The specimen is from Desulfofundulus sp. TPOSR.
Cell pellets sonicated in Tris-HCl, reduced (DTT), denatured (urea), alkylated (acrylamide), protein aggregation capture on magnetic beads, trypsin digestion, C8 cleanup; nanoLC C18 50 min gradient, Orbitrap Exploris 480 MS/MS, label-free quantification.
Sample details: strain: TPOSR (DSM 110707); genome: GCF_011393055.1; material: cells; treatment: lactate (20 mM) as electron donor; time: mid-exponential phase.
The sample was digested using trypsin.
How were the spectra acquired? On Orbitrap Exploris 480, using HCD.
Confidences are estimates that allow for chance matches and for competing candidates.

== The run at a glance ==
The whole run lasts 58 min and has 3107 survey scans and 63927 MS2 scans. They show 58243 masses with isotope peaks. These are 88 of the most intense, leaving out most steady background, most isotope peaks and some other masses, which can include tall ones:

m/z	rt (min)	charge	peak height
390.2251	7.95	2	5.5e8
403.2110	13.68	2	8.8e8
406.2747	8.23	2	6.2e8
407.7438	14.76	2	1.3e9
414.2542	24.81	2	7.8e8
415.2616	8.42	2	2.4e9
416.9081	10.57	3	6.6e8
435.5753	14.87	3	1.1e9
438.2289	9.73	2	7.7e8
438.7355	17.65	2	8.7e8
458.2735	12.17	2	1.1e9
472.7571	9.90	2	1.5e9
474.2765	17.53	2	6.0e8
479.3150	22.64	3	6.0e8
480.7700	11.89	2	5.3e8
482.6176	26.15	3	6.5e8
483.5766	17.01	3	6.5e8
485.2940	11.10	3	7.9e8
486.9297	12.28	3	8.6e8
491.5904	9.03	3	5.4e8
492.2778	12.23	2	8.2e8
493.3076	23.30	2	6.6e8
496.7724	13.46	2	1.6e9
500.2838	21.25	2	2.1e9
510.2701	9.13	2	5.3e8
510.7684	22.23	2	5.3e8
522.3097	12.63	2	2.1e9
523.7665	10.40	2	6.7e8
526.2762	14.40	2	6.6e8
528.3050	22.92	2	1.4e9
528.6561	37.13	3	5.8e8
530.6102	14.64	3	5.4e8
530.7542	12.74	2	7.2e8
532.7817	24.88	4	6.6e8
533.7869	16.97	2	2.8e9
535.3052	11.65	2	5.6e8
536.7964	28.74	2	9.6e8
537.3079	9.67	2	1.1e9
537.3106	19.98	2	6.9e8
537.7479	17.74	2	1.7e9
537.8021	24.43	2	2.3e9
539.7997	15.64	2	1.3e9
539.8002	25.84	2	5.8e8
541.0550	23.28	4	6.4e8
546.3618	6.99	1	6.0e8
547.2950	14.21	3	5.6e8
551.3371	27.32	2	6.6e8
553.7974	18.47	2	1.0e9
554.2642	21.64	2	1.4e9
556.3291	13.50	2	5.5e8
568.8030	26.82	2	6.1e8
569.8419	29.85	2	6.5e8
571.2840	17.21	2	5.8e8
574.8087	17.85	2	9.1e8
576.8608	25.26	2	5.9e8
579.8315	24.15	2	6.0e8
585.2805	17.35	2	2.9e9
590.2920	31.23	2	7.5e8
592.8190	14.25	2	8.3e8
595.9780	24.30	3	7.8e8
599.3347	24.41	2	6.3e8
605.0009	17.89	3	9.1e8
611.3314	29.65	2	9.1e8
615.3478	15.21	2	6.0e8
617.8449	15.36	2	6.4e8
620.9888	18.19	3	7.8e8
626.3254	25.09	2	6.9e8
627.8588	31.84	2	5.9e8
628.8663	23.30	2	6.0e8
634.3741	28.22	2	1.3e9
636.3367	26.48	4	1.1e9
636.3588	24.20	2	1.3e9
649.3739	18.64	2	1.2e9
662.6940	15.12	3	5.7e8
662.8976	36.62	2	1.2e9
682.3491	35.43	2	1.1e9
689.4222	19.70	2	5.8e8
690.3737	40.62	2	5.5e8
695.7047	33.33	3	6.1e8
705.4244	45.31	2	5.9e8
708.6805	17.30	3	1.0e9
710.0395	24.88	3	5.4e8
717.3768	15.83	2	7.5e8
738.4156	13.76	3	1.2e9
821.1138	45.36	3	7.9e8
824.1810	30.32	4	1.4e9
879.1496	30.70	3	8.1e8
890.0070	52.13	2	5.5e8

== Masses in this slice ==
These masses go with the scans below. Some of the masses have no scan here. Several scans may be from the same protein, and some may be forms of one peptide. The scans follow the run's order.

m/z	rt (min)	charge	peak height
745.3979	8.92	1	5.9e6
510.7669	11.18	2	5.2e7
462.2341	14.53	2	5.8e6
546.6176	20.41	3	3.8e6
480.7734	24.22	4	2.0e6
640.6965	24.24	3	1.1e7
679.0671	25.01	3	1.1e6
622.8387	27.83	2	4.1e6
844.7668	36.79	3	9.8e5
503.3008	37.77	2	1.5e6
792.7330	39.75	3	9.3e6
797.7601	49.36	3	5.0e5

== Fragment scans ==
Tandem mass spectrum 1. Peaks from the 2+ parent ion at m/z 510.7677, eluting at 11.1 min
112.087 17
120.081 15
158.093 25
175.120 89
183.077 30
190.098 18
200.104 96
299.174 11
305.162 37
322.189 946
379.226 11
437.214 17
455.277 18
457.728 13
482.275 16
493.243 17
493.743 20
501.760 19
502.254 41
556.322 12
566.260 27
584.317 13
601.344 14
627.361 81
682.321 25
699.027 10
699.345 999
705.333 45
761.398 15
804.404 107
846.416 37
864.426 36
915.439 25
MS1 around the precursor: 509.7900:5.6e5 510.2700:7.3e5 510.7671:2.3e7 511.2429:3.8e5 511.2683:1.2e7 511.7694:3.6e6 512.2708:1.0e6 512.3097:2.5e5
Explained peaks: 175.120 = y1; 322.189 = y2; 437.214 = y3; 566.260 = y4; 200.104 = b2; 299.174 = b3; 455.277 = b4; 584.317 = b5; 699.345 = b6; 846.416 = b7; 158.093 = y1-NH3; 305.162 = y2-NH3; 705.333 = y5-NH3; 804.404 = y6-NH3; 183.077 = b2-NH3; 682.321 = b6-NH3; 556.322 = a5; 501.760 = parent-H2O 2+; 502.254 = parent-NH3 2+; 112.087 = immonium R-NH3; 120.081 = immonium F
Peptide matches:
1) AQVREDFR [almost certain]
From: Acetyl-CoA synthase (SAMN02745219_00984, A0A1M6DNG1, Desulfofundulus thermosubterraneus)

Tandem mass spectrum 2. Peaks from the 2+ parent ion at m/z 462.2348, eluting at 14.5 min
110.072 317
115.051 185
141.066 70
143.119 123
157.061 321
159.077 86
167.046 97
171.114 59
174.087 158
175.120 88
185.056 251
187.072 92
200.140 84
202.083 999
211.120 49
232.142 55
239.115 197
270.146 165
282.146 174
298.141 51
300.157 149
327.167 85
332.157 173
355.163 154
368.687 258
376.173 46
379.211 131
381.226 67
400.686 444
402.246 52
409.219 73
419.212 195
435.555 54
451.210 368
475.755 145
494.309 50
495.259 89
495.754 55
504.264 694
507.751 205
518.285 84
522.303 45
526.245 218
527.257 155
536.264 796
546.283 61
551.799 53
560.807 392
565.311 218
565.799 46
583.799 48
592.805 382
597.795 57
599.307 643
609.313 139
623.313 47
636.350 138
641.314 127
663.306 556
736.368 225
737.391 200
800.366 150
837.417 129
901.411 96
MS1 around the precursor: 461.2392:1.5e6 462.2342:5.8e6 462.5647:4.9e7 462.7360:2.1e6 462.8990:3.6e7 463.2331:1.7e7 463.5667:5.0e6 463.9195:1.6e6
Explained peaks: 175.120 = y1; 402.246 = y3; 565.311 = y4; 636.350 = y5; 737.391 = y6; 187.072 = b2; 159.077 = a2
Peptide matches:
1) GETAYNLR [highly likely]
From: Zinc metalloprotease (SAMN02745219_00297, A0A1M6B3Q4, Desulfofundulus thermosubterraneus)
Apparently also in the isolation window: SNLGLTHHM[+15.9949]FGR [z=3] - 202.083 = b2; 232.142 = y2; 379.211 = y3; 526.245 = y4; 663.306 = y5; 800.366 = y6; 901.411 = y7

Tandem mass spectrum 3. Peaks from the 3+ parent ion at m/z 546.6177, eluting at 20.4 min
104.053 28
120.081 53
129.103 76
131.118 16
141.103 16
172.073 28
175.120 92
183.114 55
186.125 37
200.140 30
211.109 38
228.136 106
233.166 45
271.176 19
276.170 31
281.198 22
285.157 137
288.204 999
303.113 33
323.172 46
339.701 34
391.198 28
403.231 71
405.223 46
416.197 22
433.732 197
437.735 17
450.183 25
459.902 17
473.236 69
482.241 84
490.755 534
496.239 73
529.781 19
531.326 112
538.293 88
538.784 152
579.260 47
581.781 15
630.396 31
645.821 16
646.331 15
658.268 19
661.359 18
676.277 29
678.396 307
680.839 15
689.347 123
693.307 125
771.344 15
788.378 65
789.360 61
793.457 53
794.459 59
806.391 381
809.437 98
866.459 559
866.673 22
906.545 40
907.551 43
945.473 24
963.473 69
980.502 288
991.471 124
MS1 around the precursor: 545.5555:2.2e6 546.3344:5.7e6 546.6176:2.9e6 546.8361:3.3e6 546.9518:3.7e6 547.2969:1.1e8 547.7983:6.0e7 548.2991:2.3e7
Explained peaks: -
Peptide matches: no confident match
Some peaks fit a peptide that may have been co-isolated: INGMFKDIR [z=2] - 175.120 = y1; 228.136 = b2; 285.157 = b3; 288.204 = y2; 403.231 = y3; 416.197 = b4; 531.326 = y4; 678.396 = y5; 806.391 = b7; 809.437 = y6; 866.459 = y7; 980.502 = y8

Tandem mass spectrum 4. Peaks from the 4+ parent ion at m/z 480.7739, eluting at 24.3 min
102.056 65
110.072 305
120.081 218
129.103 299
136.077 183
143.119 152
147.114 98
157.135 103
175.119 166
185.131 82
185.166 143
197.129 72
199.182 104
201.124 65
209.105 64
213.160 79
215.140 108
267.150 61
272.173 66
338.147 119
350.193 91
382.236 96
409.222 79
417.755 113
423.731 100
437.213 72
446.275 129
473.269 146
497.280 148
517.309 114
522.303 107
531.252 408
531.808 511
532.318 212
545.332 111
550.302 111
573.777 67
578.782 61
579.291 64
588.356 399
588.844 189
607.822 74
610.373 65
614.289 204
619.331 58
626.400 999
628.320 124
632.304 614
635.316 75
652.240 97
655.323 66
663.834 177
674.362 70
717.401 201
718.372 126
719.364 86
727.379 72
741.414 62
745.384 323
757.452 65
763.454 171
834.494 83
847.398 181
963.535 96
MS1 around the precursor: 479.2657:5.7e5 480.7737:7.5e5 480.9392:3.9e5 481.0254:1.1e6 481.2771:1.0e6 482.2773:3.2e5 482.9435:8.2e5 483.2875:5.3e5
Explained peaks: 175.119 = y1; 626.400 = y6; 763.454 = y7; 382.236 = y7 2+; 834.494 = y8; 417.755 = y8 2+; 963.535 = y9; 531.808 = y10 2+; 588.356 = y11 2+; 531.252 = b5; 632.304 = b6; 745.384 = b7; 473.269 = y9-H2O 2+; 614.289 = b6-H2O; 727.379 = b7-H2O; 185.166 = internal LV-CO; 197.129 = internal TI-H2O; 209.105 = internal AH; 213.160 = internal LV; 215.140 = internal TI; 338.147 = internal EAH; 437.213 = internal VEAH; 102.056 = immonium E; 110.072 = immonium H
Peptide matches:
1) RTSADTILVEAHPLVAAR [almost certain]
From: Ribonuclease G (SAMN02745219_01481, A0A1M6FIM5, Desulfofundulus thermosubterraneus)

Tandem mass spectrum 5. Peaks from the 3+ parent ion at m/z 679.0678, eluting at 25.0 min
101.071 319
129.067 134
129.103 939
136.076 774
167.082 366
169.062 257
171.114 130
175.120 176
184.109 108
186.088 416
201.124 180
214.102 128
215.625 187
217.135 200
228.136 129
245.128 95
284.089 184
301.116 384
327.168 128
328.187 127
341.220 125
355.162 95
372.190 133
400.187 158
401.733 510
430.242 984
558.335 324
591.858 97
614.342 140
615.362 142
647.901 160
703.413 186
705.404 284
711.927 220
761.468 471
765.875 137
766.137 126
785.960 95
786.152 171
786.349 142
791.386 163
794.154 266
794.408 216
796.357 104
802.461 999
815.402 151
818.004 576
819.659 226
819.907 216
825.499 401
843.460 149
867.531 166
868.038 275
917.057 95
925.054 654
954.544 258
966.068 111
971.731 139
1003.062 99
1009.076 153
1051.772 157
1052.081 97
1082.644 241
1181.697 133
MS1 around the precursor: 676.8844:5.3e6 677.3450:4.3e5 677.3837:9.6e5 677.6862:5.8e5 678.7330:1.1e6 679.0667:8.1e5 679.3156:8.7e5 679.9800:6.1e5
Explained peaks: 175.120 = y1; 558.335 = y5; 615.362 = y6; 825.499 = y8; 954.544 = y9; 1082.644 = y10; 1181.697 = y11; 647.901 = y12 2+; 711.927 = y13 2+; 761.468 = y14 2+; 818.004 = y15 2+; 867.531 = y16 2+; 925.054 = y17 2+; 186.088 = b2; 301.116 = b3; 400.187 = b4; 703.413 = y13-NH3 2+; 169.062 = b2-NH3; 284.089 = b3-NH3; 372.190 = a4; 328.187 = internal DVI; 341.220 = internal IVQ; 101.071 = immonium Q; 868.038 = y16 2+ isotope
Peptide matches:
1) GQDVIVQIVKEPIGTKGPR picked at isotope +1 [almost certain]
From: Ribonuclease G (SAMN02745219_01481, A0A1M6FIM5, Desulfofundulus thermosubterraneus)

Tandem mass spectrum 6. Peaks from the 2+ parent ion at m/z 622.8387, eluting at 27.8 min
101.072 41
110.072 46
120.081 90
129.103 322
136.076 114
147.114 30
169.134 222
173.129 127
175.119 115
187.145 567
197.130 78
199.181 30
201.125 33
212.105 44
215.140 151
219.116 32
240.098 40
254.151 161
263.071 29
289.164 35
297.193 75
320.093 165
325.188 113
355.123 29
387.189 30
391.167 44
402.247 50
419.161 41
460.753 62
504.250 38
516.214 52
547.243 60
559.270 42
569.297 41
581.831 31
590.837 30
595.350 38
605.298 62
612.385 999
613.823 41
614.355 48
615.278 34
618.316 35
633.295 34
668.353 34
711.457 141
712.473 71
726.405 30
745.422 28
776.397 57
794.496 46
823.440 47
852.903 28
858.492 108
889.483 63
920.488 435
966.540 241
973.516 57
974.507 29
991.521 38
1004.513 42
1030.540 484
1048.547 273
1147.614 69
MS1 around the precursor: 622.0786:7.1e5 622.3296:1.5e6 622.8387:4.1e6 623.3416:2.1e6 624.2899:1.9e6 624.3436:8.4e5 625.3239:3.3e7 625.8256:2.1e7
Explained peaks: 175.119 = y1; 289.164 = y2; 402.247 = y3; 612.385 = y5; 711.457 = y6; 858.492 = y7; 973.516 = y8; 1030.540 = y9; 215.140 = b2; 387.189 = b4; 633.295 = b6; 794.496 = y7-CH4SO; 966.540 = y9-CH4SO; 197.130 = b2-H2O; 254.151 = b3-H2O; 516.214 = b5-H2O; 569.297 = b6-CH4SO; 615.278 = b6-H2O; 187.145 = a2; 605.298 = a6; 590.837 = parent-CH4SO 2+; 263.071 = internal DM[+15.9949]; 320.093 = internal GDM[+15.9949]; 419.161 = internal GDM[+15.9949]V
Peptide matches:
1) TLGDM[+15.9949]VPILNR [almost certain]
From: Acetyl-CoA synthase (SAMN02745219_00984, A0A1M6DNG1, Desulfofundulus thermosubterraneus)

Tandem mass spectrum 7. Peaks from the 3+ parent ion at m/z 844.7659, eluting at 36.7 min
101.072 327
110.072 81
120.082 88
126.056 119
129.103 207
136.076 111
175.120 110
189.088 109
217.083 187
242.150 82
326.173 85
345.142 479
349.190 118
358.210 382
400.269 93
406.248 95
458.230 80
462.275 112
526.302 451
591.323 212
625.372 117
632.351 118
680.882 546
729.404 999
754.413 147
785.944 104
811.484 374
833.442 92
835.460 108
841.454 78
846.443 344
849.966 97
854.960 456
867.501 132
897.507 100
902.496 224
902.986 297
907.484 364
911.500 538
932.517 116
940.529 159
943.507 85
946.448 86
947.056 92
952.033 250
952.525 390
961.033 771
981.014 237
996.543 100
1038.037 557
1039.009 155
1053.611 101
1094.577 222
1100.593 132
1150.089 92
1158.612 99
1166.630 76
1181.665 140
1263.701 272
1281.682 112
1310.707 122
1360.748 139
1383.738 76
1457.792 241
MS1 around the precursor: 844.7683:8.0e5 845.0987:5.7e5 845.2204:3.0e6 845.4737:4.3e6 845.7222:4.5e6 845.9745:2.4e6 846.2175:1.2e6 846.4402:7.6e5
Explained peaks: 175.120 = y1; 400.269 = y3; 811.484 = y7; 406.248 = y7 2+; 940.529 = y8; 1053.611 = y9; 1181.665 = y11; 1310.707 = y12; 1457.792 = y13; 729.404 = y13 2+; 785.944 = y14 2+; 849.966 = y15 2+; 907.484 = y16 2+; 981.014 = y17 2+; 1038.037 = y18 2+; 1094.577 = y19 2+; 1158.612 = y20 2+; 217.083 = b2; 345.142 = b3; 458.230 = b4; 841.454 = y15-NH3 2+; 1150.089 = y20-NH3 2+; 189.088 = a2; 242.150 = internal GAI; 101.072 = immonium Q; 120.082 = immonium F
Peptide matches:
1) SEQINFDQIFEGAIEPGKEPKR [almost certain]
From: Acetyl-CoA synthase (SAMN02745219_00984, A0A1M6DNG1, Desulfofundulus thermosubterraneus)
Apparently also in the isolation window: QGNKLVLSVGYSHPVEIVPPPGLEIEVPAPNK [z=4] - 358.210 = y3; 526.302 = y5; 625.372 = y6; 754.413 = y7; 867.501 = y8; 996.543 = y9; 1263.701 = y12; 1360.748 = y13; 1383.738 = b13

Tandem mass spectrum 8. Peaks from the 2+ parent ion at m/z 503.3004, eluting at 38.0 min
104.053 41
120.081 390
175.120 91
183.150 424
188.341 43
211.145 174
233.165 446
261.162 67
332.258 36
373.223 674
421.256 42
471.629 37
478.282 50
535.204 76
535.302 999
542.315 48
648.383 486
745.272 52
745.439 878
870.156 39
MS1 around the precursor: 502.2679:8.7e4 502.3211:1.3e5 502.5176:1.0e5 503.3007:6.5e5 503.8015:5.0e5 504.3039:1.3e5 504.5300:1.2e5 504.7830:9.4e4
Explained peaks: 175.120 = y1; 421.256 = y3; 478.282 = y4; 535.302 = y5; 648.383 = y6; 745.439 = y7; 373.223 = y7 2+; 261.162 = b2; 233.165 = a2; 183.150 = internal PL-CO; 211.145 = internal PL; 120.081 = immonium F
Peptide matches:
1) LFPLGGFVR [almost certain]
From: Zinc metalloprotease (SAMN02745219_00297, A0A1M6B3Q4, Desulfofundulus thermosubterraneus)

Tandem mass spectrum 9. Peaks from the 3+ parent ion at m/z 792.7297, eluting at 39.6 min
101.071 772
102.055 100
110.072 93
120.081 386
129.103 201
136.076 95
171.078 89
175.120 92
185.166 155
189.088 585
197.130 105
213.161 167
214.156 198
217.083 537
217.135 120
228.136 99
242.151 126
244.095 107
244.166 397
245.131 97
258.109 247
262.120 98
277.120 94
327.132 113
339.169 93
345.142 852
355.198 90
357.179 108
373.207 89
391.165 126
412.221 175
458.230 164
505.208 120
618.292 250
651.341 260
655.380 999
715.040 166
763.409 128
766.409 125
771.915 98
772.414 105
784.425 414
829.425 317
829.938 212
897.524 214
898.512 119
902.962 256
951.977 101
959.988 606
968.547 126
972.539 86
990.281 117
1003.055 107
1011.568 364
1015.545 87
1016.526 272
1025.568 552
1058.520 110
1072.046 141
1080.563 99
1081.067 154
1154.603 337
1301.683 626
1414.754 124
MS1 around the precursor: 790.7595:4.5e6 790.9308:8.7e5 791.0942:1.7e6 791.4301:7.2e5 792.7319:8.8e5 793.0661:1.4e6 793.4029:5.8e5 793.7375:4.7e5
Against scan 7, the neutral mass is about 156.11 Da lighter. Recurring here: scan 7's b2, b3 and b4. Moved by the same mass: that scan's y3 to 244.166 (y2 here), y7 to 655.380 (y6 here), y8 to 784.425 (y7 here), y11 to 1025.568 (y10 here), y12 to 1154.603 (y11 here).
Explained peaks: 244.166 = y2; 373.207 = y3; 655.380 = y6; 784.425 = y7; 968.547 = y9; 1025.568 = y10; 1154.603 = y11; 1301.683 = y12; 651.341 = y12 2+; 1414.754 = y13; 771.915 = y14 2+; 829.425 = y15 2+; 902.962 = y16 2+; 959.988 = y17 2+; 1016.526 = y18 2+; 1080.563 = y19 2+; 217.083 = b2; 345.142 = b3; 458.230 = b4; 129.103 = y1-H2O; 355.198 = y3-H2O; 242.151 = y4-H2O 2+; 766.409 = y7-H2O; 763.409 = y14-NH3 2+; 1072.046 = y19-NH3 2+; 327.132 = b3-H2O; 189.088 = a2; 228.136 = internal IN; 244.095 = internal DQ; 258.109 = internal EQ; 262.120 = internal NF; 277.120 = internal FE; 357.179 = internal DQI; 391.165 = internal FDQ; 412.221 = internal EPGK; 505.208 = internal NFDQ; 101.071 = immonium Q; 102.055 = immonium E; 120.081 = immonium F; 772.414 = y14 2+ isotope; 1081.067 = y19 2+ isotope
Peptide matches:
1) SEQINFDQIFEGAIEPGKEPK [almost certain]
From: Acetyl-CoA synthase (SAMN02745219_00984, A0A1M6DNG1, Desulfofundulus thermosubterraneus)

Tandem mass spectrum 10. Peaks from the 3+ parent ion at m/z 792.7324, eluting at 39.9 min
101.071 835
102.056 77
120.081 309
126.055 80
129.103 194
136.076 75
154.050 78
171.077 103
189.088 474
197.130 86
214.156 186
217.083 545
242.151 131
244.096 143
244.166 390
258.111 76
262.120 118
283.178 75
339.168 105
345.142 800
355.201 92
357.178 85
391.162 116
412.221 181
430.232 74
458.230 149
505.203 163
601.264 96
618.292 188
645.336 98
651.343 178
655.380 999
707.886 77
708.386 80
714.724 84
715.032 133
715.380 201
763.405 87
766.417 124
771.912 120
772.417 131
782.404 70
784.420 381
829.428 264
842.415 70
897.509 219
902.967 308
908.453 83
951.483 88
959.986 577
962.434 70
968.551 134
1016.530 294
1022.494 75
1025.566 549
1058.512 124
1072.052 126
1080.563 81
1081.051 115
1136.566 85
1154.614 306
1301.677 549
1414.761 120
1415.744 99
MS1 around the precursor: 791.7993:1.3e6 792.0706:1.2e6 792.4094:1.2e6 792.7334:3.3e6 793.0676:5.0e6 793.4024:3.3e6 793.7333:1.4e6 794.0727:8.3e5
The same precursor as scan 9 and at about the same time. Shared peaks include that scan's y12 2+, y13, y14 2+, y15 2+, y16 2+, y17 2+, y18 2+ and y19 2+.
Explained peaks: 244.166 = y2; 655.380 = y6; 784.420 = y7; 897.509 = y8; 968.551 = y9; 1025.566 = y10; 1154.614 = y11; 1301.677 = y12; 651.343 = y12 2+; 1414.761 = y13; 707.886 = y13 2+; 771.912 = y14 2+; 829.428 = y15 2+; 902.967 = y16 2+; 959.986 = y17 2+; 1016.530 = y18 2+; 1080.563 = y19 2+; 217.083 = b2; 345.142 = b3; 458.230 = b4; 962.434 = b8; 129.103 = y1-H2O; 355.201 = y3-H2O; 242.151 = y4-H2O 2+; 766.417 = y7-H2O; 763.405 = y14-NH3 2+; 951.483 = y17-NH3 2+; 1072.052 = y19-NH3 2+; 1136.566 = y20-NH3 2+; 1058.512 = b19-NH3 2+; 189.088 = a2; 430.232 = a4; 244.096 = internal DQ; 258.111 = internal EQ; 262.120 = internal NF; 283.178 = internal PGK; 357.178 = internal DQI; 391.162 = internal FDQ; 412.221 = internal EPGK; 505.203 = internal NFDQ; 101.071 = immonium Q; 102.056 = immonium E; 120.081 = immonium F; 708.386 = y13 2+ isotope; 772.417 = y14 2+ isotope
Peptide matches:
1) SEQINFDQIFEGAIEPGKEPK [almost certain]
From: Acetyl-CoA synthase (SAMN02745219_00984, A0A1M6DNG1, Desulfofundulus thermosubterraneus)

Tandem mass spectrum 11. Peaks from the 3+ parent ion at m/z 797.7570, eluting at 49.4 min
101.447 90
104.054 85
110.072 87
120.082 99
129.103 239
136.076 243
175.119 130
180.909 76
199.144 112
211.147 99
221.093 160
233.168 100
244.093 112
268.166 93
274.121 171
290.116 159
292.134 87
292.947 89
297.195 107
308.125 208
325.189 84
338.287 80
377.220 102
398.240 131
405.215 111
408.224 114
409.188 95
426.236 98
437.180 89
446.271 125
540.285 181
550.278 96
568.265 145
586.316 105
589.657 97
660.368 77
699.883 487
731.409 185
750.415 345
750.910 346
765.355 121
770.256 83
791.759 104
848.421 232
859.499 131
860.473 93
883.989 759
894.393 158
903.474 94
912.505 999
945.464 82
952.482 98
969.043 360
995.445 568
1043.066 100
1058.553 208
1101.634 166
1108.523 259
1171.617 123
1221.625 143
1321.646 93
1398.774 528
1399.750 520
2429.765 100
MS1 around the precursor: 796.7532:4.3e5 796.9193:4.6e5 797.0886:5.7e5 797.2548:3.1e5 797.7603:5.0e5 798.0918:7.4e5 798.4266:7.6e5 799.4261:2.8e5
Explained peaks: 175.119 = y1; 446.271 = y4; 660.368 = y6; 731.409 = y7; 859.499 = y8; 1101.634 = y10; 1398.774 = y13; 699.883 = y13 2+; 750.415 = y14 2+; 883.989 = y17 2+; 912.505 = y18 2+; 969.043 = y19 2+; 221.093 = b2; 308.125 = b3; 290.116 = b3-H2O; 437.180 = b4-H2O; 791.759 = parent-H2O 3+; 268.166 = internal LGP; 325.189 = internal LGPG; 405.215 = internal GSFL; 120.082 = immonium F; 136.076 = immonium Y; 750.910 = y14 2+ isotope
Peptide matches:
1) YGSFLGPGLTPGE[+14.0157]LEKAVDSLAR [highly likely]
From: Imidazolonepropionase (SAMN02745219_01064, A0A1M6DZB3, Desulfofundulus thermosubterraneus)

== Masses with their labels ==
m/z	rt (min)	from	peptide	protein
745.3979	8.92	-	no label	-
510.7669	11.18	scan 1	AQVREDFR	Acetyl-CoA synthase (A0A1M6DNG1)
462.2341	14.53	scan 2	GETAYNLR	Zinc metalloprotease (A0A1M6B3Q4)
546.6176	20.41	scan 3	no label	-
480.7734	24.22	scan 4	RTSADTILVEAHPLVAAR	Ribonuclease G (A0A1M6FIM5)
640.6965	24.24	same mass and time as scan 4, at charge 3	RTSADTILVEAHPLVAAR	Ribonuclease G (A0A1M6FIM5)
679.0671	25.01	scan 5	GQDVIVQIVKEPIGTKGPR picked at isotope +1	Ribonuclease G (A0A1M6FIM5)
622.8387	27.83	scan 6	TLGDM[+15.9949]VPILNR	Acetyl-CoA synthase (A0A1M6DNG1)
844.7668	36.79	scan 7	SEQINFDQIFEGAIEPGKEPKR	Acetyl-CoA synthase (A0A1M6DNG1)
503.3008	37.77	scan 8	LFPLGGFVR	Zinc metalloprotease (A0A1M6B3Q4)
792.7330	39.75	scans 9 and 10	SEQINFDQIFEGAIEPGKEPK	Acetyl-CoA synthase (A0A1M6DNG1)
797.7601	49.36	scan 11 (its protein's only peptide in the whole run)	YGSFLGPGLTPGE[+14.0157]LEKAVDSLAR	Imidazolonepropionase (A0A1M6DZB3) (rests on one peptide)

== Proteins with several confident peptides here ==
- Scans 1, 6, 7, 9 and 10: 4 peptides of Acetyl-CoA synthase (SAMN02745219_00984, A0A1M6DNG1, Desulfofundulus thermosubterraneus). These scans cover residues 2-23, 78-88 and 91-98 of its 145 residues.
- Scans 2 and 8: 2 peptides of Zinc metalloprotease (SAMN02745219_00297, A0A1M6B3Q4, Desulfofundulus thermosubterraneus). These scans cover residues 50-66 of its 339 residues.
- Scans 4 and 5: 2 peptides of Ribonuclease G (SAMN02745219_01481, A0A1M6FIM5, Desulfofundulus thermosubterraneus). These scans cover residues 98-116 and 431-448 of its 560 residues.